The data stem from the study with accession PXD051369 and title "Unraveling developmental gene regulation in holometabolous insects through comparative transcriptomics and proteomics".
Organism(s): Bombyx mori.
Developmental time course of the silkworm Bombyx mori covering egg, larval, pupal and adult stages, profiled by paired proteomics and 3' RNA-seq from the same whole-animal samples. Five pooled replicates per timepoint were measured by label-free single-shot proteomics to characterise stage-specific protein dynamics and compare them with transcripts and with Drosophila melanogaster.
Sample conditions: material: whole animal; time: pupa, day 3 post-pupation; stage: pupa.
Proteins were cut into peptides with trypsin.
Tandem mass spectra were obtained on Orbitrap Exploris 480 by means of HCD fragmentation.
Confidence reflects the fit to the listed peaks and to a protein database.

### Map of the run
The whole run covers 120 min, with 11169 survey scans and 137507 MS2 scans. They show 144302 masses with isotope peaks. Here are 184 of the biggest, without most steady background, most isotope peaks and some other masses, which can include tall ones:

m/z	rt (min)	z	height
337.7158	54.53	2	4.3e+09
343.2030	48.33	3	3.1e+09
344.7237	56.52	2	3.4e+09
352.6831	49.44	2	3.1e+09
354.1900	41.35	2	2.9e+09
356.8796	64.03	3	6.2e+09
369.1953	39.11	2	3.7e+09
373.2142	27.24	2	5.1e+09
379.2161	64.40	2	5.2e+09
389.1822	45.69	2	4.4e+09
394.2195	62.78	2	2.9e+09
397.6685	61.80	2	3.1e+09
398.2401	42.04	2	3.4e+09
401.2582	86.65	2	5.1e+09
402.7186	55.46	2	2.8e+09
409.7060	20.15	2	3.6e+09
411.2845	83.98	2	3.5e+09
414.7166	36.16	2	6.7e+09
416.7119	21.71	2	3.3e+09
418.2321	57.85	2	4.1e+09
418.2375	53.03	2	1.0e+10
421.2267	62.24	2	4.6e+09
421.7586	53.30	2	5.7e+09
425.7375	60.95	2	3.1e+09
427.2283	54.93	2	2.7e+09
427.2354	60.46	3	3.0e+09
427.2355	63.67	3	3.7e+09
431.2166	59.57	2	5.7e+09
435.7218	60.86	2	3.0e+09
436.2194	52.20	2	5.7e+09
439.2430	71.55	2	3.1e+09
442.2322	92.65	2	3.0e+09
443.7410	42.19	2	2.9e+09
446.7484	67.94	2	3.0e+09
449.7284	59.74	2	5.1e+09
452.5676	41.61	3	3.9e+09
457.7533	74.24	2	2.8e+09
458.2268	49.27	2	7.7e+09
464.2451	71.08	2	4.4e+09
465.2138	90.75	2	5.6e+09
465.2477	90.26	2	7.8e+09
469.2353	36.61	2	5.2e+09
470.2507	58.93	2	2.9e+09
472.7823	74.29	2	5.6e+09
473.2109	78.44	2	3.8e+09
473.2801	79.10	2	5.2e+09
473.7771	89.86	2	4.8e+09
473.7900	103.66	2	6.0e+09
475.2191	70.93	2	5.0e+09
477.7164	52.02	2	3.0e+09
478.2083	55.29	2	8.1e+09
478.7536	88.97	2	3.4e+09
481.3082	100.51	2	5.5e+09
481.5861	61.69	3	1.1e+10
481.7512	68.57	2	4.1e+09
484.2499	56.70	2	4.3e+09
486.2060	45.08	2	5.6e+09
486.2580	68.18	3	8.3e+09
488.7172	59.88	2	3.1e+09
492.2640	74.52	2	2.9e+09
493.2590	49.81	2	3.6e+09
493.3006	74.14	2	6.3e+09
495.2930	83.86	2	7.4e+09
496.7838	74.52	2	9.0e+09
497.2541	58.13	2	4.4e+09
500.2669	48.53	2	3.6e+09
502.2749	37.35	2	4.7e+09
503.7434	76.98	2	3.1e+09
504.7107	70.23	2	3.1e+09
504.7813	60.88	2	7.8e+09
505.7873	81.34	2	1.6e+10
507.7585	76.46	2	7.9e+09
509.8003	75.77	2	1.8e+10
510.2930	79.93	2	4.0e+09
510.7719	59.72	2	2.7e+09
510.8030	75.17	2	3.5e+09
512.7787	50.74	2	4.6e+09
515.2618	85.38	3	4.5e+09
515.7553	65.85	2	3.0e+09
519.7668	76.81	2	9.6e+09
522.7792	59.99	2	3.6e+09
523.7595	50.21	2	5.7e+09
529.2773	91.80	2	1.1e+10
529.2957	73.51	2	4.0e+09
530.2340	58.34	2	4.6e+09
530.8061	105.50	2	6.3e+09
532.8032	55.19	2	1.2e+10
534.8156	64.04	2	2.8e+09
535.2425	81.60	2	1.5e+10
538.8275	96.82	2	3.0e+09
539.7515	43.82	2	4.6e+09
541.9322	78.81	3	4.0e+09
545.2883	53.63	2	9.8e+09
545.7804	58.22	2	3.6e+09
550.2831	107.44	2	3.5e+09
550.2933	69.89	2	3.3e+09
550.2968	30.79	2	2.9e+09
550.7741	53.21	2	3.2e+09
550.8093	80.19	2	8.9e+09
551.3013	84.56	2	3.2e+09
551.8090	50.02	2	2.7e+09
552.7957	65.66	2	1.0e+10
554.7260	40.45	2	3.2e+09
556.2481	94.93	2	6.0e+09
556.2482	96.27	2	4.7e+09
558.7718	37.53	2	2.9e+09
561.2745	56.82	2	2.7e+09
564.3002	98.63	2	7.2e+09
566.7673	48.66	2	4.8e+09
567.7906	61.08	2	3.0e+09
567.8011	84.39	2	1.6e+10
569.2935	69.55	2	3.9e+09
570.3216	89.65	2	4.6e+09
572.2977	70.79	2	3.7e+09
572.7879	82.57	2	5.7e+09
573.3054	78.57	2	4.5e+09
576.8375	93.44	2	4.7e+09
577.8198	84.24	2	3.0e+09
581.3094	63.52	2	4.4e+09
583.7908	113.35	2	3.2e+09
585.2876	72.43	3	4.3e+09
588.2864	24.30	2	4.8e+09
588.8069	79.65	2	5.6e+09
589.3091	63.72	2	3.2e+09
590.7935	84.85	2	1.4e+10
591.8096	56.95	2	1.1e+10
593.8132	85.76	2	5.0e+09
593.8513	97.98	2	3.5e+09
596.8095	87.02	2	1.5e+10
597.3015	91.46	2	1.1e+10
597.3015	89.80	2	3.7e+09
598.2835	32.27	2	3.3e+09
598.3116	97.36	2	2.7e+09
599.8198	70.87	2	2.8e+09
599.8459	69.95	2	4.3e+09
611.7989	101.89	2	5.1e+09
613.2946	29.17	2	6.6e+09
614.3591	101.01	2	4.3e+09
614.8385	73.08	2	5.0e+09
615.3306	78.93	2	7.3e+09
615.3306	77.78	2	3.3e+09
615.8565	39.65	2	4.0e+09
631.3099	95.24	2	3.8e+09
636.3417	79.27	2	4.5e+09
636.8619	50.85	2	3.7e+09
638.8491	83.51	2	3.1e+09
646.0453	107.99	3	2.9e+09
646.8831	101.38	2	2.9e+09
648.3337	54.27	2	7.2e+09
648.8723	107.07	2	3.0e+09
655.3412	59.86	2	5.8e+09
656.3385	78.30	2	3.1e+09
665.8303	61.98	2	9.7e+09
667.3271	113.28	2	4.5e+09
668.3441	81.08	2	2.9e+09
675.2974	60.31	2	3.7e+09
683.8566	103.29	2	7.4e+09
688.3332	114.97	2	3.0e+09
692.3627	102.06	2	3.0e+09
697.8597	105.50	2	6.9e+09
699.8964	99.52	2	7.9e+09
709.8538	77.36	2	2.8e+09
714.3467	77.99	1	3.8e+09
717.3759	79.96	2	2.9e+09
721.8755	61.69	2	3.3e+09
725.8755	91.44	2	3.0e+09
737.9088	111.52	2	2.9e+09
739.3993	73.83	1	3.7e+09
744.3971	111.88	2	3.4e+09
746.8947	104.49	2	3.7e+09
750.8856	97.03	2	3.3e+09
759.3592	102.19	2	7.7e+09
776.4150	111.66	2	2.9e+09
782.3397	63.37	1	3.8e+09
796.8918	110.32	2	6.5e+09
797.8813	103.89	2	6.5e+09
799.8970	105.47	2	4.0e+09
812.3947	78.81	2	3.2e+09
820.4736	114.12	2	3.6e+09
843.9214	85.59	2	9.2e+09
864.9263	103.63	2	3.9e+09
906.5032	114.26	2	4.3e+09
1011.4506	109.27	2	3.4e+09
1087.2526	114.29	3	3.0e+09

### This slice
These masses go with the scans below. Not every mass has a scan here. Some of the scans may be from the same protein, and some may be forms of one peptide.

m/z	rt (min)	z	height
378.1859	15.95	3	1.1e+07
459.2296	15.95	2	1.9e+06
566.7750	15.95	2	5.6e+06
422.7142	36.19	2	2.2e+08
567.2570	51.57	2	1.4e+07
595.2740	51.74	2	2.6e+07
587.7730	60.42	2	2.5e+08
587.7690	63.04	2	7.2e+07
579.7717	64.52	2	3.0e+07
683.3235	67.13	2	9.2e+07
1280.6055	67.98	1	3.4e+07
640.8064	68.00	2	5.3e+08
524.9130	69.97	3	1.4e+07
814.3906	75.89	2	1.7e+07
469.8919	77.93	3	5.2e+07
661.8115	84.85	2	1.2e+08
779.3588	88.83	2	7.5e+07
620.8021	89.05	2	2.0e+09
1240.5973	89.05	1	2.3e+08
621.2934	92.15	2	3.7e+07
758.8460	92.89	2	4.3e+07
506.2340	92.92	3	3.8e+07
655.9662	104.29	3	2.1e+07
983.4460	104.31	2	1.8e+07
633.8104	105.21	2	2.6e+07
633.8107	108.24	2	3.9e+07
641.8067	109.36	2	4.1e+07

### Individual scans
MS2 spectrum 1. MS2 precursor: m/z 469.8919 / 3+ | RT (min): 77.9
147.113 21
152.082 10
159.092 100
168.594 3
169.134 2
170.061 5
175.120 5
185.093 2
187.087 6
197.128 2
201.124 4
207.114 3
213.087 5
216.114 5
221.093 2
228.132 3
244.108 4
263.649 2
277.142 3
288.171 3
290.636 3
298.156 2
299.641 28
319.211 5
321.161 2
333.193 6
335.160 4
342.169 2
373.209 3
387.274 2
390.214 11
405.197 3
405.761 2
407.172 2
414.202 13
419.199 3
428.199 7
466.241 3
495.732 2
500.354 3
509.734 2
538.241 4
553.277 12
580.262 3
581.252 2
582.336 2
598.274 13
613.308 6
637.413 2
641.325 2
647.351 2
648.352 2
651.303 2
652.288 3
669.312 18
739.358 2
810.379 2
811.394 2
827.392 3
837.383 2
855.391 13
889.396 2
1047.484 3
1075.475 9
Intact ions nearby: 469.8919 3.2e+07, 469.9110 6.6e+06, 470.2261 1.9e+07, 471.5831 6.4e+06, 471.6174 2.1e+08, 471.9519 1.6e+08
Explained peaks: 147.113 y1 +K, 333.193 y2 +W, 390.214 y3 +G, 553.277 y4 +Y, 277.142 y4²⁺, 739.358 y5 +W, 168.594 b2²⁺ +[Acetyl]-HR, 598.274 b4 +FD, 299.641 b4²⁺, 669.312 b5 +A, 335.160 b5²⁺, 855.391 b6 +W, 428.199 b6²⁺, 509.734 b7²⁺ +Y, 1075.475 b8 +G, 538.241 b8²⁺, 580.262 b4-H2O, 581.252 b4-NH3, 290.636 b4-H2O²⁺, 651.303 b5-H2O, 652.288 b5-NH3, 837.383 b6-H2O, 419.199 b6-H2O²⁺, 152.082 a1, 827.392 a6, 1047.484 a8, 216.114 int. GW-CO, 221.093 int. YG, 244.108 int. GW, 407.172 int. WYG, 159.092 Imm-W
Candidate peptides:
1. [Acetyl]-HRFDAWYGWK (90%)
Source protein: Lysozyme (P48816)

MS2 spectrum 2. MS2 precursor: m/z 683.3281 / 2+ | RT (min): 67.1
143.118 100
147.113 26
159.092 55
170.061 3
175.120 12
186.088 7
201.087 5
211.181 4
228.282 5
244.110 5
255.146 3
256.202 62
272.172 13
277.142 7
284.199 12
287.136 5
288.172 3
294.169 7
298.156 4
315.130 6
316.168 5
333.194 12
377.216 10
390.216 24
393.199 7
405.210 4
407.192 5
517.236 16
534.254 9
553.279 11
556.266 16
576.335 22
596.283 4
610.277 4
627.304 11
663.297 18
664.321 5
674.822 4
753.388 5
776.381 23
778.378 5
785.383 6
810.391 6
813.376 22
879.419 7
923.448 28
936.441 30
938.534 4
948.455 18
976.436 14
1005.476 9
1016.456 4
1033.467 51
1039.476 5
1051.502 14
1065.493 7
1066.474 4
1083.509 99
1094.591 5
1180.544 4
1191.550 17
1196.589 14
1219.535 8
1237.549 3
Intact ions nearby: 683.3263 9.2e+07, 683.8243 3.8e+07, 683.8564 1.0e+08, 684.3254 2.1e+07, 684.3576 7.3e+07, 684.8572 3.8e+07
Against scan 1, this peptide measures about 42.01 Da lighter. Recurring here: that scan's y1, y2, y3 and y4. Moved by the same mass, divided by the ion's charge: that scan's b4 to 556.266, b5 to 627.304, b6 to 813.376, b6²⁺ to 407.192, b8 to 1033.467.
Explained peaks: 147.113 y1 +K, 333.194 y2 +W, 390.216 y3 +G, 553.279 y4 +Y, 810.391 y6 +AW, 294.169 b2 +HR, 556.266 b4 +FD, 627.304 b5 +A, 813.376 b6 +W, 407.192 b6²⁺, 976.436 b7 +Y, 1033.467 b8 +G, 517.236 b8²⁺, 1219.535 b9 +W, 610.277 b9²⁺, 316.168 y2-NH3, 277.142 b2-NH3, 1016.456 b8-NH3, 785.383 a6, 948.455 a7, 1005.476 a8, 1191.550 a9, 674.822 precursor-NH3²⁺, 159.092 Imm-W
Candidate peptides:
1. HRFDAWYGWK (99%)
Source protein: Lysozyme (P48816)
Likely co-fragmented peptide: GGAEQFLEETER, 2+, precursor 683.32. Ions: 175.120 y1, 186.088 b3, 315.130 b4, 405.210 y3, 534.254 y4, 663.297 y5, 776.381 y6, 923.448 y7, 1051.502 y8, 1180.544 y9

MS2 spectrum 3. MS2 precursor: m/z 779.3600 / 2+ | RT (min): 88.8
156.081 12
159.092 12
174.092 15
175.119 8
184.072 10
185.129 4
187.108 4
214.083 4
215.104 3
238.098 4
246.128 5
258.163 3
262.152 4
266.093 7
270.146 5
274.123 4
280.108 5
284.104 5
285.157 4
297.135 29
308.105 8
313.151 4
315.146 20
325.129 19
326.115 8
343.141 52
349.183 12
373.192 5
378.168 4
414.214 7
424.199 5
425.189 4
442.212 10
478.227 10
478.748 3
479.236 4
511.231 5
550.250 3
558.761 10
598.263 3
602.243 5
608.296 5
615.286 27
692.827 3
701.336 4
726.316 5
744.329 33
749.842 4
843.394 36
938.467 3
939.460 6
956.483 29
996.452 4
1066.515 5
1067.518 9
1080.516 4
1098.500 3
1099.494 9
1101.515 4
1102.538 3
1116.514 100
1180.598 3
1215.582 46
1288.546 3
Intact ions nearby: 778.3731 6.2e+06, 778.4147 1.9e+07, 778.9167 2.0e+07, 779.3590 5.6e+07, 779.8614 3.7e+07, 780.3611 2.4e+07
Explained peaks: 175.119 y1 +R, 262.152 y2 +S, 349.183 y3 +S, 478.227 y4 +E, 615.286 y5 +H, 744.329 y6 +E, 843.394 y7 +V, 956.483 y8 +L, 478.748 y8²⁺, 1116.514 y9 +C[Carbamidomethyl], 558.761 y9²⁺, 1215.582 y10 +V, 608.296 y10²⁺, 701.336 y11²⁺ +W, 343.141 b2 +[Acetyl]-NW, 442.212 b3 +V, 602.243 b4 +C[Carbamidomethyl], 598.263 y5-NH3, 726.316 y6-H2O, 938.467 y8-H2O, 939.460 y8-NH3, 1098.500 y9-H2O, 1099.494 y9-NH3, 550.250 y9-NH3²⁺, 692.827 y11-NH3²⁺, 325.129 b2-H2O, 326.115 b2-NH3, 424.199 b3-H2O, 315.146 a2, 414.214 a3, 246.128 int. C[Carbamidomethyl]L-CO, 274.123 int. C[Carbamidomethyl]L, 373.192 int. VC[Carbamidomethyl]L, 159.092 Imm-W
Candidate peptides:
1. [Acetyl]-NWVC[Carbamidomethyl]LVEHESSR (75%)
2. another sequence or form (25%)
Source protein: Lysozyme (P48816), if the peptide is right

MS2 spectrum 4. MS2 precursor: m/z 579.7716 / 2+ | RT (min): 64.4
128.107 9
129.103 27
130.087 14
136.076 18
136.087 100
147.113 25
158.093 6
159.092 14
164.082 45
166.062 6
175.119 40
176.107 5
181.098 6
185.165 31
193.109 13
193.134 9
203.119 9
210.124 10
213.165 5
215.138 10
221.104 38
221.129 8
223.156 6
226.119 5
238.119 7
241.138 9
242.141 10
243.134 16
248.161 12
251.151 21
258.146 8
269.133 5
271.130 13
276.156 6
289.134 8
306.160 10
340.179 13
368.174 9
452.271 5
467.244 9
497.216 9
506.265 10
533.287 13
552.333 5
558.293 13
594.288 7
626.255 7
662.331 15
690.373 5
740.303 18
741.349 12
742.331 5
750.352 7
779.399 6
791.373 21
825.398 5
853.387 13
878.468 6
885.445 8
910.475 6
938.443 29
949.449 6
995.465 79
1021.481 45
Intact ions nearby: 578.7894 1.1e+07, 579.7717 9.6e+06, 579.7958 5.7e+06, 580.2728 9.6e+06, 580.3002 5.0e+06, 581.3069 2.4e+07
Explained peaks: 175.119 y1 +R, 306.160 y2 +M, 533.287 y4 +NL, 662.331 y5 +E, 791.373 y6 +E, 938.443 y7 +F, 995.465 y8 +G, 164.082 b1 +[Delta:H(2)C(2)]-H, 221.104 b2 +G, 368.174 b3 +F, 497.216 b4 +E, 626.255 b5 +E, 740.303 b6 +N, 853.387 b7 +L, 158.093 y1-NH3, 289.134 y2-NH3, 136.087 a1, 193.109 a2, 340.179 a3
Candidate peptides:
1. [Delta:H(2)C(2)]-HGFEENLMR (85%)
2. another sequence or form (15%)
Source protein: Lysozyme (P48816)

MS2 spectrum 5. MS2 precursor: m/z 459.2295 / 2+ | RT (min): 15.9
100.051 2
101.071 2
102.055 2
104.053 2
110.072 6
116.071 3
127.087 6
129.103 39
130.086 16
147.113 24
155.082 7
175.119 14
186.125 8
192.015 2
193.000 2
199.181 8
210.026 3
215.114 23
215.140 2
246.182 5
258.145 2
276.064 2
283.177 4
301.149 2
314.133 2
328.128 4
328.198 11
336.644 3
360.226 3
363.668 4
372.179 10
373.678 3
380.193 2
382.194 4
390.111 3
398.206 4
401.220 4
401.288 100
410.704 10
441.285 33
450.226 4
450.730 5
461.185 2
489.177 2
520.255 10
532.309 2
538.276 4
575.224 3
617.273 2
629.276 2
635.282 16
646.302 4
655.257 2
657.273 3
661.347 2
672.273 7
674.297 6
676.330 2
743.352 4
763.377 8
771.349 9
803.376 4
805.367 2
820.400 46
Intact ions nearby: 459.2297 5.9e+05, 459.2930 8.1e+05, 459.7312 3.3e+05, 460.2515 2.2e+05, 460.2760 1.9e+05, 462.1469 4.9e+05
Explained peaks: 147.113 y1 +K, 246.182 y2 +V, 360.226 y3 +N, 520.255 y4 +C[Carbamidomethyl], 635.282 y5 +D, 763.377 y6 +K, 382.194 y6²⁺, 820.400 y7 +G, 410.704 y7²⁺, 155.082 b2 +PG, 283.177 b3 +K, 398.206 b4 +D, 672.273 b6 +C[Carbamidomethyl]N, 336.644 b6²⁺, 771.349 b7 +V, 129.103 y1-H2O, 130.086 y1-NH3, 617.273 y5-H2O, 373.678 y6-NH3²⁺, 803.376 y7-NH3, 380.193 b4-H2O, 655.257 b6-NH3, 328.128 b6-NH3²⁺, 127.087 a2, 743.352 a7, 450.226 precursor-H2O²⁺, 301.149 int. GKD, 390.111 int. DC[Carbamidomethyl]N, 461.185 int. GKDC[Carbamidomethyl], 489.177 int. DC[Carbamidomethyl]NV
Candidate peptides:
1. PGKDC[Carbamidomethyl]NVK (99%)
Source protein: Lysozyme (P48816)

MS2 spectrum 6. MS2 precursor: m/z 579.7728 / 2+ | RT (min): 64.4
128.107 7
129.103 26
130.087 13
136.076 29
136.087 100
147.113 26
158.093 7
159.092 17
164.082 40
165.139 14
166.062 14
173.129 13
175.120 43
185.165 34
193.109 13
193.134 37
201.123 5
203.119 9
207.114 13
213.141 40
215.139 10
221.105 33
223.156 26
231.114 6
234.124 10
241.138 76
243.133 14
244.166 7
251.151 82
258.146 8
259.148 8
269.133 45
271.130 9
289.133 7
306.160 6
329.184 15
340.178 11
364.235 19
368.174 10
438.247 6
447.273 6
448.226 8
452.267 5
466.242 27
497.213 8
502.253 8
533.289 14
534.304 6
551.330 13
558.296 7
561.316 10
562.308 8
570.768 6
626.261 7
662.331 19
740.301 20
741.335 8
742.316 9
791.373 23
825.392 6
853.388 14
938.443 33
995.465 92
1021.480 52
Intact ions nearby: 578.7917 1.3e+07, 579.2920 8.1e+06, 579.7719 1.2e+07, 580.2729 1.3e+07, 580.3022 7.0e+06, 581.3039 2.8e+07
The same precursor as scan 4 and at about the same time. Shared peaks include that scan's b7, y1, y2, y4, y5, y6, y7 and y8.
Explained peaks: 175.120 y1 +R, 306.160 y2 +M, 533.289 y4 +NL, 662.331 y5 +E, 791.373 y6 +E, 938.443 y7 +F, 995.465 y8 +G, 164.082 b1 +[Delta:H(2)C(2)]-H, 221.105 b2 +G, 368.174 b3 +F, 497.213 b4 +E, 626.261 b5 +E, 740.301 b6 +N, 853.388 b7 +L, 158.093 y1-NH3, 289.133 y2-NH3, 136.087 a1, 193.109 a2, 340.178 a3, 825.392 a7, 570.768 precursor-H2O²⁺
Candidate peptides:
1. [Delta:H(2)C(2)]-HGFEENLMR (85%)
2. another sequence or form (15%)
Source protein: Lysozyme (P48816)

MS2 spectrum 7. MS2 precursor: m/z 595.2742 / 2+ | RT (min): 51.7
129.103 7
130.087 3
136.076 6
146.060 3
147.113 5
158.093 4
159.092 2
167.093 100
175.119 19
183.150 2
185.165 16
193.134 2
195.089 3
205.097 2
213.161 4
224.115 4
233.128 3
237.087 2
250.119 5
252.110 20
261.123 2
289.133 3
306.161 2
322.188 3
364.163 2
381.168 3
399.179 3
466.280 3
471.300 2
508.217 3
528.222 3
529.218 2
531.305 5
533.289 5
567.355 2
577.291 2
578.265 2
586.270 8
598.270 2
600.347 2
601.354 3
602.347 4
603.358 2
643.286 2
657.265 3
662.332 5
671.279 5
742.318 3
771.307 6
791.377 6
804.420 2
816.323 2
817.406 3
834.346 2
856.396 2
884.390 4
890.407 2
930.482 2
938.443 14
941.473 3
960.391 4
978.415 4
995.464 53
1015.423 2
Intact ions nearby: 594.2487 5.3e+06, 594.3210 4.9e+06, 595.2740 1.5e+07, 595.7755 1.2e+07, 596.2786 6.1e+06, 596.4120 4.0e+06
Compared with scan 6, the neutral mass is about 31.00 Da heavier. The peaks in common include that scan's y1, y2, y4, y5, y6, y7 and y8. Shifted by that mass: scan 6's b2 to 252.110, b3 to 399.179, b4 to 528.222, b5 to 657.265, b6 to 771.307.
Explained peaks: 175.119 y1 +R, 306.161 y2 +M, 533.289 y4 +NL, 662.332 y5 +E, 791.377 y6 +E, 938.443 y7 +F, 995.464 y8 +G, 252.110 b2 +H[Carbamidomethyl]G, 399.179 b3 +F, 528.222 b4 +E, 657.265 b5 +E, 771.307 b6 +N, 884.390 b7 +L, 508.217 b8²⁺ +M, 158.093 y1-NH3, 289.133 y2-NH3, 381.168 b3-H2O, 167.093 a1, 224.115 a2, 856.396 a7, 586.270 precursor-H2O²⁺, 205.097 int. GF
Candidate peptides:
1. H[Carbamidomethyl]GFEENLMR (80%)
2. [Carbamidomethyl]-HGFEENLMR (10%)
Source protein: Lysozyme (P48816)

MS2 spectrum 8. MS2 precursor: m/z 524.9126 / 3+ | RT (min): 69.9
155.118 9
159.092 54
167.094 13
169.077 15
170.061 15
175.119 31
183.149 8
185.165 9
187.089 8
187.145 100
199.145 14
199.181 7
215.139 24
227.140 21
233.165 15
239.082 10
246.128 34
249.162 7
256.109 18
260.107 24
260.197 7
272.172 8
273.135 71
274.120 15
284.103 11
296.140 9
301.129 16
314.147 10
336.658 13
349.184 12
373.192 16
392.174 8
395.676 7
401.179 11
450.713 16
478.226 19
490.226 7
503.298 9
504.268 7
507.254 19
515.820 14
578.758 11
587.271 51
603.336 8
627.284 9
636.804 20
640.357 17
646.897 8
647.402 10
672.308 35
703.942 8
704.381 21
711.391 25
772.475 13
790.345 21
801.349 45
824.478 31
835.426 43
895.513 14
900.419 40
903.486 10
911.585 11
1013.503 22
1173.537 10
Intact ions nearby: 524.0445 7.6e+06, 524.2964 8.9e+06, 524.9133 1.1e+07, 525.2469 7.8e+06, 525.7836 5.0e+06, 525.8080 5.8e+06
Explained peaks: 175.119 y1 +R, 349.184 y3 +SS, 478.226 y4 +E, 672.308 y5 +H[Carbamidomethyl], 336.658 y5²⁺, 801.349 y6 +E, 401.179 y6²⁺, 900.419 y7 +V, 450.713 y7²⁺, 1013.503 y8 +L, 507.254 y8²⁺, 1173.537 y9 +C[Carbamidomethyl], 587.271 y9²⁺, 636.804 y10²⁺ +V, 301.129 b2 +NW, 392.174 y6-H2O²⁺, 578.758 y9-NH3²⁺, 284.103 b2-NH3, 273.135 a2, 246.128 int. C[Carbamidomethyl]L-CO, 260.107 int. VC[Carbamidomethyl], 274.120 int. C[Carbamidomethyl]L, 373.192 int. VC[Carbamidomethyl]L, 159.092 Imm-W
Candidate peptides:
1. NWVC[Carbamidomethyl]LVEH[Carbamidomethyl]ESSR (90%)
Source protein: Lysozyme (P48816)

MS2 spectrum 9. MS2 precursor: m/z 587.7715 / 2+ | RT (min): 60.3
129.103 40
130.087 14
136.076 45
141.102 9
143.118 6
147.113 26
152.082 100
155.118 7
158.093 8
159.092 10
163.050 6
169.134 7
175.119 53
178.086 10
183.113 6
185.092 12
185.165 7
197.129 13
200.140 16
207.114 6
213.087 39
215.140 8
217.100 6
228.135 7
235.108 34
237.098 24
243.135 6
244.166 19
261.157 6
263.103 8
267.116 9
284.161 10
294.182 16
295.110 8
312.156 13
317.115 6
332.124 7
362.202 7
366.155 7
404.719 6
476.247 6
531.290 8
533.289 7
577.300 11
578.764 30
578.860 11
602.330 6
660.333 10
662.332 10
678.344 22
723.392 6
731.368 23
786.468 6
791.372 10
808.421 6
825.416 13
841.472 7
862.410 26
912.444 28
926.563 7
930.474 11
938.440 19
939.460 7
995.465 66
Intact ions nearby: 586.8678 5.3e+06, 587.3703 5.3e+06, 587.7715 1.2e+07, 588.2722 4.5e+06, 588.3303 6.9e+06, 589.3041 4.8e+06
Against scan 6, this peptide measures about 16.00 Da heavier. The peaks in common include scan 6's y1, y4, y5, y6, y7 and y8. Moved by the same mass: that scan's b2 to 237.098.
Explained peaks: 175.119 y1 +R, 533.289 y4 +NLM, 662.332 y5 +E, 791.372 y6 +E, 938.440 y7 +F, 995.465 y8 +G, 237.098 b2 +[Acetyl]-HG, 158.093 y1-NH3, 366.155 b3-H2O, 152.082 a1, 578.764 precursor-H2O²⁺
Candidate peptides:
1. [Acetyl]-HGFEENLMR (80%)
2. another sequence or form (20%)
Source protein: Lysozyme (P48816), if the peptide is right

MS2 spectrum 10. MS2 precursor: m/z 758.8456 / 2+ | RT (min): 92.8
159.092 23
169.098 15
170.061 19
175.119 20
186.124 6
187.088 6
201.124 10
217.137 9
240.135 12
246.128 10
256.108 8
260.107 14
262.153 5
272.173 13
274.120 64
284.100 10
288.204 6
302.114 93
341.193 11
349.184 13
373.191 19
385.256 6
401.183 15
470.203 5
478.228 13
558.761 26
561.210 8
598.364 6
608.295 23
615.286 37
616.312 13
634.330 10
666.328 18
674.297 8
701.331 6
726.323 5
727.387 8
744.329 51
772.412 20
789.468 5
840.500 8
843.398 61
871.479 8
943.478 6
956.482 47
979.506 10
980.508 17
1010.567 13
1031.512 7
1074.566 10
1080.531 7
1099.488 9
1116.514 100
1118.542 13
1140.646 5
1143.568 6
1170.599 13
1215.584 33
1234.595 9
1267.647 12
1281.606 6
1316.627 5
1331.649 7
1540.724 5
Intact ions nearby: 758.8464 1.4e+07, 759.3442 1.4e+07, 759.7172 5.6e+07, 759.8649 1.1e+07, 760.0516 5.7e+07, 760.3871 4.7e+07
Relative to scan 8, the neutral mass is about 56.04 Da lighter. Recurring here: that scan's y1, y3 and y4.
Explained peaks: 175.119 y1 +R, 262.153 y2 +S, 349.184 y3 +S, 478.228 y4 +E, 615.286 y5 +H, 744.329 y6 +E, 843.398 y7 +V, 956.482 y8 +L, 1116.514 y9 +C[Carbamidomethyl], 558.761 y9²⁺, 1215.584 y10 +V, 608.295 y10²⁺, 701.331 y11²⁺ +W, 302.114 b2 +N[Deamidated]W, 401.183 b3 +V, 561.210 b4 +C[Carbamidomethyl], 674.297 b5 +L, 726.323 y6-H2O, 1099.488 y9-NH3, 274.120 a2, 373.191 a3, 260.107 int. VC[Carbamidomethyl], 159.092 Imm-W
Candidate peptides:
1. N[Deamidated]WVC[Carbamidomethyl]LVEHESSR (99%)
Source protein: Lysozyme (P48816)

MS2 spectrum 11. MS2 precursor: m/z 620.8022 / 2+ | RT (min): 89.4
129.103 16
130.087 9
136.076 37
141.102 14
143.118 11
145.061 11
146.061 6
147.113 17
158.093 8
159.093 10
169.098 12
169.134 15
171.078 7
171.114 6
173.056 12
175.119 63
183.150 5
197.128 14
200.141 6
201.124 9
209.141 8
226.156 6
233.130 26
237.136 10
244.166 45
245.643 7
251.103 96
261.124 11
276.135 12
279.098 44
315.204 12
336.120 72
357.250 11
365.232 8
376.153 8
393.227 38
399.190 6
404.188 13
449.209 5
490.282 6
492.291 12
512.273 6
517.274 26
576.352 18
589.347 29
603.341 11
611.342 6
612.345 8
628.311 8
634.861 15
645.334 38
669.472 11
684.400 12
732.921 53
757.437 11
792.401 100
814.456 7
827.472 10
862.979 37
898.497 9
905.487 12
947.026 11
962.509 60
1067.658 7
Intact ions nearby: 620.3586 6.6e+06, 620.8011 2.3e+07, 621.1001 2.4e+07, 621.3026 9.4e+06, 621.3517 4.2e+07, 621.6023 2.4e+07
Explained peaks: 175.119 y1 +R, 404.188 y3 +ND, 517.274 y4 +I, 645.334 y5 +Q, 792.401 y6 +F, 905.487 y7 +L, 962.509 y8 +G, 279.098 b2 +DY, 336.120 b3 +G, 449.209 b4 +L, 158.093 y1-NH3, 628.311 y5-NH3, 251.103 a2, 143.118 int. GL-CO, 171.114 int. GL, 276.135 int. FQ, 136.076 Imm-Y
Candidate peptides:
1. DYGLFQINDR (99%)
Source protein: Lysozyme (P48816)
Likely co-fragmented peptide: HVGVPVPAPYPVAVDRPVPYPVR, 4+, precursor 621.10. Ions: 237.136 b2, 393.227 b4, 490.282 b5, 589.347 b6, 757.437 b8

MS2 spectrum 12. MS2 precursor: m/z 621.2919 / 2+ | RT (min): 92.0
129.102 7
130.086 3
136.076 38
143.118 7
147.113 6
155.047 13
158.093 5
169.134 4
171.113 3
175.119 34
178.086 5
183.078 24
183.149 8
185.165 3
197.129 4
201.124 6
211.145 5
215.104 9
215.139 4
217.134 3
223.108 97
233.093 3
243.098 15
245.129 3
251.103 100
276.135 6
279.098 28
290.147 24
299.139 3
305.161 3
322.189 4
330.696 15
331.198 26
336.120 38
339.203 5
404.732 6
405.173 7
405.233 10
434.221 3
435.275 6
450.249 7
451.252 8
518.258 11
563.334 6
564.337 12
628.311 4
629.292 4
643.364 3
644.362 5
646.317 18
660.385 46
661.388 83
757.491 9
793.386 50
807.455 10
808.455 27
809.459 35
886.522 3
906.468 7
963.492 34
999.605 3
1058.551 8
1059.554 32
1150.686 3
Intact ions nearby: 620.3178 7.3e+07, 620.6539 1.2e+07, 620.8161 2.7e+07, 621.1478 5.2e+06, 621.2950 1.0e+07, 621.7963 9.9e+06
Compared with scan 11, this peptide measures about 0.98 Da heavier. Recurring here: scan 11's b2, b3 and y1. Shifted by that mass: scan 11's y3 to 405.173, y4 to 518.258, y5 to 646.317, y6 to 793.386, y7 to 906.468.
Explained peaks: 175.119 y1 +R, 290.147 y2 +D, 405.173 y3 +N[Deamidated], 518.258 y4 +I, 646.317 y5 +Q, 793.386 y6 +F, 906.468 y7 +L, 963.492 y8 +G, 279.098 b2 +DY, 336.120 b3 +G, 158.093 y1-NH3, 628.311 y5-H2O, 629.292 y5-NH3, 251.103 a2, 136.076 Imm-Y
Candidate peptides:
1. DYGLFQIN[Deamidated]DR (99%)
Source protein: Lysozyme (P48816)

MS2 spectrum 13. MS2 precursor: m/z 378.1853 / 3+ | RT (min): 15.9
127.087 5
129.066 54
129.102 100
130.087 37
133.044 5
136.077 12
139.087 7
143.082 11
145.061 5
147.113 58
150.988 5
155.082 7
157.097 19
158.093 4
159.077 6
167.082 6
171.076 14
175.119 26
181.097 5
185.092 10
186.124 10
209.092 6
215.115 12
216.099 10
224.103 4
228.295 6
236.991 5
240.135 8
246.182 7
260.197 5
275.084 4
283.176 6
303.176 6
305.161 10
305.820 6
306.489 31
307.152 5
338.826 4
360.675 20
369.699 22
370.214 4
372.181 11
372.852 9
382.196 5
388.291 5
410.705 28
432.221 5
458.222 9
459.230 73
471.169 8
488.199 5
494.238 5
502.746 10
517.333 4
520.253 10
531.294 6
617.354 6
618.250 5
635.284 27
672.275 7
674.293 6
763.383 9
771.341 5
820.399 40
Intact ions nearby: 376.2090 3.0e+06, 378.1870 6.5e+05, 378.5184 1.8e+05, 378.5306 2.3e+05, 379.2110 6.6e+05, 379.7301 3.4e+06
Relative to scan 5, this peptide measures about 215.09 Da heavier. The two peak together, so the shorter may have broken off the longer in the ion source. Shared peaks include that scan's y1, y2, y4, y5, y6, y6²⁺, y7 and y7²⁺.
Explained peaks: 147.113 y1 +K, 246.182 y2 +V, 520.253 y4 +C[Carbamidomethyl]N, 635.284 y5 +D, 763.383 y6 +K, 382.196 y6²⁺, 820.399 y7 +G, 410.705 y7²⁺, 459.230 y8²⁺ +P, 306.489 y8³⁺, 502.746 y9²⁺ +S, 129.066 b2 +GA, 216.099 b3 +S, 307.152 b7²⁺, 129.102 y1-H2O, 130.087 y1-NH3, 618.250 y5-NH3, 494.238 y9-NH3²⁺, 372.181 precursor-H2O³⁺, 127.087 int. PG-CO, 155.082 int. PG, 157.097 int. SP-CO, 159.077 int. AS, 167.082 int. SP-H2O, 185.092 int. SP, 186.124 int. GK, 275.084 int. C[Carbamidomethyl]N, 283.176 int. PGK, 672.275 int. PGKDC[Carbamidomethyl]N, 133.044 Imm-C(cam)
Candidate peptides:
1. GASPGKDC[Carbamidomethyl]NVK (99%)
Source protein: Lysozyme (P48816)

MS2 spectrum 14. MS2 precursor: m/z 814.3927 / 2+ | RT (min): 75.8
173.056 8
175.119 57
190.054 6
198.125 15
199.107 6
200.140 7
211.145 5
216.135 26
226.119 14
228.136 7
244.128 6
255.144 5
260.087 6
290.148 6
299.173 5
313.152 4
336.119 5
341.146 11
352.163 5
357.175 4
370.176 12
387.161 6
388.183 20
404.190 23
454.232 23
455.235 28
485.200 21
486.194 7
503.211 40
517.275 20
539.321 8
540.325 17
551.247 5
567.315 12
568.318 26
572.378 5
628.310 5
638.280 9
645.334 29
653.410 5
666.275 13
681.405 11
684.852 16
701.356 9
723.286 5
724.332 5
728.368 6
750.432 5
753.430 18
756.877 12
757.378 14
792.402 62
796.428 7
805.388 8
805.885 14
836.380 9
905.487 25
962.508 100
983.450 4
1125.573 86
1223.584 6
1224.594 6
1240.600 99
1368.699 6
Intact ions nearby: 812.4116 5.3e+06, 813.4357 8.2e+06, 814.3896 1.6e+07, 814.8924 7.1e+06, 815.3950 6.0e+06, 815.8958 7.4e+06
Against scan 11, the neutral mass is about 387.18 Da heavier. The peaks in common include scan 11's y1, y3, y4, y5, y6, y7 and y8. Shifted by that mass: that scan's b2 to 666.275 (b6 here), b4 to 836.380 (b8 here).
Explained peaks: 175.119 y1 +R, 290.148 y2 +D, 404.190 y3 +N, 517.275 y4 +I, 645.334 y5 +Q, 792.402 y6 +F, 905.487 y7 +L, 962.508 y8 +G, 1125.573 y9 +Y, 1240.600 y10 +D, 1368.699 y11 +K, 684.852 y11²⁺, 728.368 y12²⁺ +S, 756.877 y13²⁺ +G, 173.056 b2 +N[Deamidated]G, 260.087 b3 +S, 388.183 b4 +K, 503.211 b5 +D, 666.275 b6 +Y, 836.380 b8 +GL, 983.450 b9 +F, 1224.594 b11 +QI, 387.161 y3-NH3, 628.310 y5-NH3, 1223.584 y10-NH3, 370.176 b4-H2O, 485.200 b5-H2O, 638.280 a6, 805.388 precursor-H2O²⁺, 805.885 precursor-NH3²⁺, 198.125 int. SK-H2O, 200.140 int. IN-CO, 216.135 int. SK, 228.136 int. IN, 244.128 int. KD, 336.119 int. DYG, 757.378 y13²⁺ isotope
Candidate peptides:
1. N[Deamidated]GSKDYGLFQINDR (99%)
Source protein: Lysozyme (P48816)

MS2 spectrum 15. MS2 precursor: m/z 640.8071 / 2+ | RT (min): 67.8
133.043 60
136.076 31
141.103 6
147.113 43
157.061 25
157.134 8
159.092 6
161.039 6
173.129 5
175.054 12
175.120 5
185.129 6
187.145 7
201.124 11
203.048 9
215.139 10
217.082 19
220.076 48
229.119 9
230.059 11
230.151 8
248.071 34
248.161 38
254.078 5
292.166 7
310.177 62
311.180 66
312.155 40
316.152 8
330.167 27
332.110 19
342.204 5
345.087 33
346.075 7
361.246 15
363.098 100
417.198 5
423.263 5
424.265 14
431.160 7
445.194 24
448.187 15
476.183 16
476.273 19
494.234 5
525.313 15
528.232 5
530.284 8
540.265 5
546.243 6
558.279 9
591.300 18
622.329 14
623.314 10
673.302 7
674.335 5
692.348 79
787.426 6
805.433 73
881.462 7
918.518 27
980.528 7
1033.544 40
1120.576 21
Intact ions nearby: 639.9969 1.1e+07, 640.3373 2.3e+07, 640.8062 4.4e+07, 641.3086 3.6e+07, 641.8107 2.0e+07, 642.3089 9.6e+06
Explained peaks: 147.113 y1 +K, 248.161 y2 +T, 361.246 y3 +I, 476.273 y4 +D, 591.300 y5 +D, 692.348 y6 +T, 805.433 y7 +L, 918.518 y8 +L, 1033.544 y9 +D, 1120.576 y10 +S, 248.071 b2 +C[Carbamidomethyl]S, 363.098 b3 +D, 476.183 b4 +L, 230.151 y2-H2O, 674.335 y6-H2O, 787.426 y7-H2O, 230.059 b2-H2O, 345.087 b3-H2O, 133.043 a1, 220.076 a2, 448.187 a4, 187.145 int. LT-CO, 201.124 int. DL-CO, 215.139 int. LT, 217.082 int. TD, 229.119 int. DL, 312.155 int. LTD-H2O, 316.152 int. SDL, 330.167 int. LTD, 332.110 int. TDD, 342.204 int. DLL, 445.194 int. LTDD
Candidate peptides:
1. C[Carbamidomethyl]SDLLTDDITK (99%)
Source protein: Lysozyme (P48816)

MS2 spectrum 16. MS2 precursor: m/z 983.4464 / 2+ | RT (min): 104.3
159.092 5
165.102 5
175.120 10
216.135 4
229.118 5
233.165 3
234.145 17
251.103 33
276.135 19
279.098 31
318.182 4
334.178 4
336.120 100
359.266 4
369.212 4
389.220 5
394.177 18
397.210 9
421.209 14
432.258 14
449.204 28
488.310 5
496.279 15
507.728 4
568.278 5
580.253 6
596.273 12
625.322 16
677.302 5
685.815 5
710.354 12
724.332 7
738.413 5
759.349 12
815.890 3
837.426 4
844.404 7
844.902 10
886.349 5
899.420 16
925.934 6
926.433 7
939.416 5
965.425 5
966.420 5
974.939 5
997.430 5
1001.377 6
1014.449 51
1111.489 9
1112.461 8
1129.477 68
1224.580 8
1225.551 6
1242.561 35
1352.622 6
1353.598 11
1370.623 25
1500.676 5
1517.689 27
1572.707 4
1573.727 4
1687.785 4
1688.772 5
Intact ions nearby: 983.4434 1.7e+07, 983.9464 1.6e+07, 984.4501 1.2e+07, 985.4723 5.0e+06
Relative to scan 12, the neutral mass is about 724.31 Da heavier. Shared peaks include that scan's b2 and b3. Moved by the same mass: that scan's y1 to 899.420 (y6 here), y2 to 1014.449 (y7 here), y3 to 1129.477 (y8 here), y4 to 1242.561 (y9 here), y5 to 1370.623 (y10 here).
Explained peaks: 234.145 y2 +SK, 394.177 y3 +C[Carbamidomethyl], 580.253 y4 +W, 899.420 y6 +RY, 1014.449 y7 +D, 507.728 y7²⁺, 1129.477 y8 +N[Deamidated], 1242.561 y9 +I, 1370.623 y10 +Q, 685.815 y10²⁺, 1517.689 y11 +F, 759.349 y11²⁺, 815.890 y12²⁺ +L, 1687.785 y13 +G, 844.404 y13²⁺, 925.934 y14²⁺ +Y, 279.098 b2 +DY, 336.120 b3 +G, 449.204 b4 +L, 596.273 b5 +F, 724.332 b6 +Q, 1572.707 b12, 216.135 y2-H2O, 997.430 y7-NH3, 1353.598 y10-NH3, 677.302 y10-NH3²⁺, 251.103 a2, 421.209 a4, 568.278 a5, 974.939 precursor-NH3²⁺, 229.118 int. IN[Deamidated], 276.135 int. FQ, 318.182 int. GLF, 334.178 int. YGL, 389.220 int. LFQ, 159.092 Imm-W, 844.902 y13²⁺ isotope, 926.433 y14²⁺ isotope
Candidate peptides:
1. DYGLFQIN[Deamidated]DRYWC[Carbamidomethyl]SK (99%)
Source protein: Lysozyme (P48816)

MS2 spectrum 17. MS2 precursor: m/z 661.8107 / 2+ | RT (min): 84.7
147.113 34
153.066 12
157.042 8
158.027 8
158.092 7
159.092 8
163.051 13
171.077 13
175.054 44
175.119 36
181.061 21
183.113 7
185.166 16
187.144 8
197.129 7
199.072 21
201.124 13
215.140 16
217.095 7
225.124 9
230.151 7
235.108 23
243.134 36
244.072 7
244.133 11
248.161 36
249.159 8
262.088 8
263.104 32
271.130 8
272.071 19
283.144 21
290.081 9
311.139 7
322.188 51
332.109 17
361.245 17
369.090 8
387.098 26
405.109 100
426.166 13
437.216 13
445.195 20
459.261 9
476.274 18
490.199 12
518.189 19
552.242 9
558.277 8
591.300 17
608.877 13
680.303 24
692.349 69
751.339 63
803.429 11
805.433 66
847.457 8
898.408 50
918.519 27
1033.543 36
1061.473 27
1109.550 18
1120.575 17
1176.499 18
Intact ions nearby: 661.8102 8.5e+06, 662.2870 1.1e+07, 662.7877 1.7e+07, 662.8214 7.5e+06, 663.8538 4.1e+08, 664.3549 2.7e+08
Against scan 15, the neutral mass is about 42.01 Da heavier. Shared peaks include that scan's y3, y4, y5, y6, y7, y8, y9 and y10. Moved by the same mass: scan 15's b2 to 290.081, b3 to 405.109, b4 to 518.189.
Explained peaks: 147.113 y1 +K, 248.161 y2 +T, 361.245 y3 +I, 476.274 y4 +D, 591.300 y5 +D, 692.349 y6 +T, 805.433 y7 +L, 918.519 y8 +L, 1033.543 y9 +D, 1120.575 y10 +S, 290.081 b2 +[Acetyl]-C[Carbamidomethyl]S, 405.109 b3 +D, 518.189 b4 +L, 230.151 y2-H2O, 272.071 b2-H2O, 387.098 b3-H2O, 175.054 a1, 262.088 a2, 490.199 a4, 187.144 int. LT-CO, 197.129 int. LT-H2O, 215.140 int. LT, 332.109 int. TDD, 445.195 int. LTDD
Candidate peptides:
1. [Acetyl]-C[Carbamidomethyl]SDLLTDDITK (90%)
Source protein: Lysozyme (P48816)

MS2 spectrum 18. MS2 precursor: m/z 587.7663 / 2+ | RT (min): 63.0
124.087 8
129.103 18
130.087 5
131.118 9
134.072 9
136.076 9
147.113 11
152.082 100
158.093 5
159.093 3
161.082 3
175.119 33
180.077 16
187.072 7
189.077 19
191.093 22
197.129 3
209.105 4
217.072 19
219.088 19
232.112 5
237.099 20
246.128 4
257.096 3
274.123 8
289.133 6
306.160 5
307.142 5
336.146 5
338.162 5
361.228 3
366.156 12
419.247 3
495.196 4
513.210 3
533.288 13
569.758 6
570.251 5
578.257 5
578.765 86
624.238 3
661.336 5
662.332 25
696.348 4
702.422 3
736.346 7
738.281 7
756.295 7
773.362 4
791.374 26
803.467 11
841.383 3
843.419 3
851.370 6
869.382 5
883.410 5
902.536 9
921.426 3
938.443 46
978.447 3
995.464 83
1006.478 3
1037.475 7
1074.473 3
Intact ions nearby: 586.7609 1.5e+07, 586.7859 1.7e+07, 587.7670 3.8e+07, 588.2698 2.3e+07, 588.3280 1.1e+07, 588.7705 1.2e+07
Against scan 6, the neutral mass is about 15.99 Da heavier. Recurring here: scan 6's y1, y2, y4, y5, y6, y7 and y8. Shifted by that mass: scan 6's b2 to 237.099, b4 to 513.210, b6 to 756.295, b7 to 869.382.
Explained peaks: 175.119 y1 +R, 306.160 y2 +M, 419.247 y3 +L, 533.288 y4 +N, 662.332 y5 +E, 791.374 y6 +E, 938.443 y7 +F, 995.464 y8 +G, 180.077 b1 +[Acetyl]-H, 237.099 b2 +G, 513.210 b4 +FE, 756.295 b6 +EN, 869.382 b7 +L, 158.093 y1-NH3, 289.133 y2-NH3, 773.362 y6-H2O, 219.088 b2-H2O, 366.156 b3-H2O, 495.196 b4-H2O, 624.238 b5-H2O, 738.281 b6-H2O, 851.370 b7-H2O, 152.082 a1, 209.105 a2, 841.383 a7, 578.765 precursor-H2O²⁺
Candidate peptides:
1. [Acetyl]-HGFEENLMR (90%)
Source protein: Lysozyme (P48816)

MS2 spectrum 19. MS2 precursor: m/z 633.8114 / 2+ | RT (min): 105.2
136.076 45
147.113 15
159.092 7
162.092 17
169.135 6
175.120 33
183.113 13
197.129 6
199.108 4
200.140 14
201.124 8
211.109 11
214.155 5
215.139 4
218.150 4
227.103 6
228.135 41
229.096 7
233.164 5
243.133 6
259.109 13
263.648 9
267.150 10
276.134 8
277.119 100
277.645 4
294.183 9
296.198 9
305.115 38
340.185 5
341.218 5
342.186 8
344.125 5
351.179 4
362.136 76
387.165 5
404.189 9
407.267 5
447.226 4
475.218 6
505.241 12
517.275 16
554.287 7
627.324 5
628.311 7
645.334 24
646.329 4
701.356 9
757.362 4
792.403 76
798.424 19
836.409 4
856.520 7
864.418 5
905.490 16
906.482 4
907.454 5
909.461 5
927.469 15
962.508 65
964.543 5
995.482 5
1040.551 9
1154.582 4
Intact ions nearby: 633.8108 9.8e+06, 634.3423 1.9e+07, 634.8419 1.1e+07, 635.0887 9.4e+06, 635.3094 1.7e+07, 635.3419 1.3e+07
Against scan 11, this peptide measures about 26.02 Da heavier. Shared peaks include scan 11's y1, y3, y4, y5, y6, y7 and y8. Moved by the same mass: scan 11's b2 to 305.115, b3 to 362.136, b4 to 475.218.
Explained peaks: 175.120 y1 +R, 404.189 y3 +ND, 517.275 y4 +I, 645.334 y5 +Q, 792.403 y6 +F, 905.490 y7 +L, 962.508 y8 +G, 305.115 b2 +[Delta:H(2)C(2)]-DY, 362.136 b3 +G, 475.218 b4 +L, 387.165 y3-NH3, 627.324 y5-H2O, 628.311 y5-NH3, 554.287 y9-H2O²⁺, 344.125 b3-H2O, 277.119 a2, 447.226 a4, 200.140 int. IN-CO, 228.135 int. IN, 276.134 int. FQ, 136.076 Imm-Y
Candidate peptides:
1. [Delta:H(2)C(2)]-DYGLFQINDR (80%)
2. another sequence or form (20%)
Source protein: Lysozyme (P48816), if the peptide is right

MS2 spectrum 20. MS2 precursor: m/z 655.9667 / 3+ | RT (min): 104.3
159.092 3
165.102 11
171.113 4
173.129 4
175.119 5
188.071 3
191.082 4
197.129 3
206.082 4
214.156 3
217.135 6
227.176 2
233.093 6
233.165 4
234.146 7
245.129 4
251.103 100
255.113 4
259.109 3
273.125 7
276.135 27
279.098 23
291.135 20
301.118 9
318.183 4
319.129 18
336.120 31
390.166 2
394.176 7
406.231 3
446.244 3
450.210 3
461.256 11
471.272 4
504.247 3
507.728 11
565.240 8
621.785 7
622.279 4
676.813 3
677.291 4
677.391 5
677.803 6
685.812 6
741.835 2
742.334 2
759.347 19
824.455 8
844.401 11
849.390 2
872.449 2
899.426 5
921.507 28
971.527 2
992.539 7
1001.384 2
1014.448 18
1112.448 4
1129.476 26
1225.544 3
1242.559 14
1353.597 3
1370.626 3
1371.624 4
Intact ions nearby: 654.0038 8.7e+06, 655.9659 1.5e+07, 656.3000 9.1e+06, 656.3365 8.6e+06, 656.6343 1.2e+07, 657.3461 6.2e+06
Same neutral mass as scan 16, at another charge and at about the same time. The peaks in common include that scan's y7, y7²⁺, y8, y9, y10, y10²⁺, y11²⁺ and y13²⁺.
Explained peaks: 234.146 y2 +SK, 394.176 y3 +C[Carbamidomethyl], 899.426 y6 +RYW, 450.210 y6²⁺, 1014.448 y7 +D, 507.728 y7²⁺, 1129.476 y8 +N[Deamidated], 565.240 y8²⁺, 1242.559 y9 +I, 621.785 y9²⁺, 1370.626 y10 +Q, 685.812 y10²⁺, 759.347 y11²⁺ +F, 844.401 y13²⁺ +GL, 279.098 b2 +DY, 336.120 b3 +G, 1112.448 y8-NH3, 1225.544 y9-NH3, 1353.597 y10-NH3, 676.813 y10-H2O²⁺, 251.103 a2, 171.113 int. GL, 276.135 int. FQ, 318.183 int. GLF, 446.244 int. GLFQ, 504.247 int. FQIN[Deamidated], 159.092 Imm-W, 1371.624 y10 isotope
Candidate peptides:
1. DYGLFQIN[Deamidated]DRYWC[Carbamidomethyl]SK (99%)
Source protein: Lysozyme (P48816)

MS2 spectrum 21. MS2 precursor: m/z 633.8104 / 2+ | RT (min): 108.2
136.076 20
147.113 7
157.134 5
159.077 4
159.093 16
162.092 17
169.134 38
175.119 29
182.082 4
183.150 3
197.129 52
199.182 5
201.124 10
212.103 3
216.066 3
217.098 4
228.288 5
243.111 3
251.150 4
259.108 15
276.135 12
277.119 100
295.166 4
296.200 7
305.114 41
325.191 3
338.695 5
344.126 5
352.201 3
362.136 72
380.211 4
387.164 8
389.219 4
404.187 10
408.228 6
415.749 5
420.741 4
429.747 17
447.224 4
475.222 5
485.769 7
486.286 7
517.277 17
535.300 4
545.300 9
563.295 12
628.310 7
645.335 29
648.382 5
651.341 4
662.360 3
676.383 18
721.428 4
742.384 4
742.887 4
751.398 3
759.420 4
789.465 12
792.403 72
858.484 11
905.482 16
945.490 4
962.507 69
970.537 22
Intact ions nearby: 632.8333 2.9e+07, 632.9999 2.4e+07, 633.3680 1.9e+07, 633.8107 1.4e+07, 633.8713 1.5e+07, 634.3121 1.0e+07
Compared with scan 11, the neutral mass is about 26.02 Da heavier. The peaks in common include that scan's y1, y3, y4, y5, y6, y7 and y8. Moved by the same mass: scan 11's b2 to 305.114, b3 to 362.136, b4 to 475.222.
Explained peaks: 175.119 y1 +R, 404.187 y3 +ND, 517.277 y4 +I, 645.335 y5 +Q, 792.403 y6 +F, 905.482 y7 +L, 962.507 y8 +G, 563.295 y9²⁺ +Y, 305.114 b2 +[Delta:H(2)C(2)]-DY, 362.136 b3 +G, 475.222 b4 +L, 387.164 y3-NH3, 628.310 y5-NH3, 945.490 y8-NH3, 344.126 b3-H2O, 277.119 a2, 447.224 a4, 276.135 int. FQ, 389.219 int. LFQ, 136.076 Imm-Y
Candidate peptides:
1. [Delta:H(2)C(2)]-DYGLFQINDR (80%)
2. another sequence or form (20%)
Source protein: Lysozyme (P48816), if the peptide is right

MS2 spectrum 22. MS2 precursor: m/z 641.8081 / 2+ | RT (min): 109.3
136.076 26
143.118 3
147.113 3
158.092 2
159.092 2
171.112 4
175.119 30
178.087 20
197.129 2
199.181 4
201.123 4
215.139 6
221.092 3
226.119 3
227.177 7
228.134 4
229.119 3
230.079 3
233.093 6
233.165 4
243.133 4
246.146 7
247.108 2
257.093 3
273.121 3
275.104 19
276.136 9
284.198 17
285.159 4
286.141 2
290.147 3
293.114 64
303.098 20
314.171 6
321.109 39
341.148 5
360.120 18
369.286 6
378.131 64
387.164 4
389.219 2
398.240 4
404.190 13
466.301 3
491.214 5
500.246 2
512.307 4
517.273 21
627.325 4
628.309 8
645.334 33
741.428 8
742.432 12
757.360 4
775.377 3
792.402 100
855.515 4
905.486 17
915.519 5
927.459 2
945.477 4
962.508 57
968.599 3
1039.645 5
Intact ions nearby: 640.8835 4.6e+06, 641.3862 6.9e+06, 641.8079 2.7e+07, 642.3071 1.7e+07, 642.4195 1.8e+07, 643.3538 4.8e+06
Relative to scan 11, the neutral mass is about 42.01 Da heavier. The peaks in common include scan 11's y1, y3, y4, y5, y6, y7 and y8. Shifted by that mass: scan 11's b2 to 321.109, b3 to 378.131, b4 to 491.214.
Explained peaks: 175.119 y1 +R, 290.147 y2 +D, 404.190 y3 +N, 517.273 y4 +I, 645.334 y5 +Q, 792.402 y6 +F, 905.486 y7 +L, 962.508 y8 +G, 321.109 b2 +[Acetyl]-DY, 378.131 b3 +G, 491.214 b4 +L, 158.092 y1-NH3, 273.121 y2-NH3, 387.164 y3-NH3, 500.246 y4-NH3, 627.325 y5-H2O, 628.309 y5-NH3, 775.377 y6-NH3, 945.477 y8-NH3, 303.098 b2-H2O, 360.120 b3-H2O, 293.114 a2, 143.118 int. GL-CO, 171.112 int. GL, 221.092 int. YG, 228.134 int. IN, 230.079 int. ND, 276.136 int. FQ, 389.219 int. LFQ, 136.076 Imm-Y
Candidate peptides:
1. [Acetyl]-DYGLFQINDR (75%)
2. another sequence or form (25%)
Source protein: Lysozyme (P48816), if the peptide is right

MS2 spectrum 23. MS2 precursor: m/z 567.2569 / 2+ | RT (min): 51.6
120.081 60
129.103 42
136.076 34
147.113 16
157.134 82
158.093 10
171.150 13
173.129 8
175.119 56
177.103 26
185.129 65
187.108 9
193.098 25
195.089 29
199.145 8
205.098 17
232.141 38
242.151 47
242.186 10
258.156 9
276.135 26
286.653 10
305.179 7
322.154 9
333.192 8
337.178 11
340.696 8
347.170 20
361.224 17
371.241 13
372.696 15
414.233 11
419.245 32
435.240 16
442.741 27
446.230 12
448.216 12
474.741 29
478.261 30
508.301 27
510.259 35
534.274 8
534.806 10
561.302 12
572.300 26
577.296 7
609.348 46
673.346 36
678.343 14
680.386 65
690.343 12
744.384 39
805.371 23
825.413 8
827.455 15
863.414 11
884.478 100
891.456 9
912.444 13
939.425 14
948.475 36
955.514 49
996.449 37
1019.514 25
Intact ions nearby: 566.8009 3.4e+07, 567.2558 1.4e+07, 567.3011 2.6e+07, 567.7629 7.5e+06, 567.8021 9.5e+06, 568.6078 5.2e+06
Explained peaks: 175.119 y1 +R, 419.245 y3 +LM, 534.274 y4 +N[Deamidated], 939.425 y7 +FEE, 996.449 y8 +G, 195.089 b2 +HG, 158.093 y1-NH3, 120.081 Imm-F
Candidate peptides:
1. HGFEEN[Deamidated]LMR (80%)
2. another sequence or form (20%)
Source protein: Lysozyme (P48816), if the peptide is right

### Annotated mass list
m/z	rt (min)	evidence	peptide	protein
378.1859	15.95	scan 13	GASPGKDC[Carbamidomethyl]NVK	Lysozyme (P48816)
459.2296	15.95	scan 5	PGKDC[Carbamidomethyl]NVK	Lysozyme (P48816)
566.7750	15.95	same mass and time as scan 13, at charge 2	GASPGKDC[Carbamidomethyl]NVK	Lysozyme (P48816)
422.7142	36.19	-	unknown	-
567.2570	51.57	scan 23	HGFEEN[Deamidated]LMR (uncertain)	Lysozyme (P48816), if the peptide is right
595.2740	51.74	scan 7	H[Carbamidomethyl]GFEENLMR (site uncertain)	Lysozyme (P48816)
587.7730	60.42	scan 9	[Acetyl]-HGFEENLMR (uncertain)	Lysozyme (P48816), if the peptide is right
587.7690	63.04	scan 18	[Acetyl]-HGFEENLMR	Lysozyme (P48816)
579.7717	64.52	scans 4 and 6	[Delta:H(2)C(2)]-HGFEENLMR	Lysozyme (P48816)
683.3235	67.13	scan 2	HRFDAWYGWK	Lysozyme (P48816)
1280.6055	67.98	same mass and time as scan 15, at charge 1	C[Carbamidomethyl]SDLLTDDITK	Lysozyme (P48816)
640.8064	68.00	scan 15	C[Carbamidomethyl]SDLLTDDITK	Lysozyme (P48816)
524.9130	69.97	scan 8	NWVC[Carbamidomethyl]LVEH[Carbamidomethyl]ESSR	Lysozyme (P48816)
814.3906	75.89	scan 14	N[Deamidated]GSKDYGLFQINDR	Lysozyme (P48816)
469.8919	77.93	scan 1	[Acetyl]-HRFDAWYGWK	Lysozyme (P48816)
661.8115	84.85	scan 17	[Acetyl]-C[Carbamidomethyl]SDLLTDDITK	Lysozyme (P48816)
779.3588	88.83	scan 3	[Acetyl]-NWVC[Carbamidomethyl]LVEHESSR (uncertain)	Lysozyme (P48816), if the peptide is right
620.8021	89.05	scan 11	DYGLFQINDR	Lysozyme (P48816)
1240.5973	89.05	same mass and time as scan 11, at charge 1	DYGLFQINDR	Lysozyme (P48816)
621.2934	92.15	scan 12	DYGLFQIN[Deamidated]DR	Lysozyme (P48816)
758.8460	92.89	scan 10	N[Deamidated]WVC[Carbamidomethyl]LVEHESSR	Lysozyme (P48816)
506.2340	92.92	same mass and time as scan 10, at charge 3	N[Deamidated]WVC[Carbamidomethyl]LVEHESSR	Lysozyme (P48816)
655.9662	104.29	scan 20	DYGLFQIN[Deamidated]DRYWC[Carbamidomethyl]SK	Lysozyme (P48816)
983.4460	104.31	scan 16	DYGLFQIN[Deamidated]DRYWC[Carbamidomethyl]SK	Lysozyme (P48816)
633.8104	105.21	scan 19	[Delta:H(2)C(2)]-DYGLFQINDR (uncertain)	Lysozyme (P48816), if the peptide is right
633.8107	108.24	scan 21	[Delta:H(2)C(2)]-DYGLFQINDR (uncertain)	Lysozyme (P48816), if the peptide is right
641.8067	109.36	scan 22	[Acetyl]-DYGLFQINDR (uncertain)	Lysozyme (P48816), if the peptide is right

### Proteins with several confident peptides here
- Scans 1, 2, 4, 5, 6, 7, 8, 10, 11, 12, 13, 14, 15, 16, 17, 18 and 20: 9 peptides of Lysozyme (P48816). These scans cover residues 33-53, 63-103 and 115-124 of its 137 residues. Scans 3, 9, 19, 21, 22 and 23 may belong here too.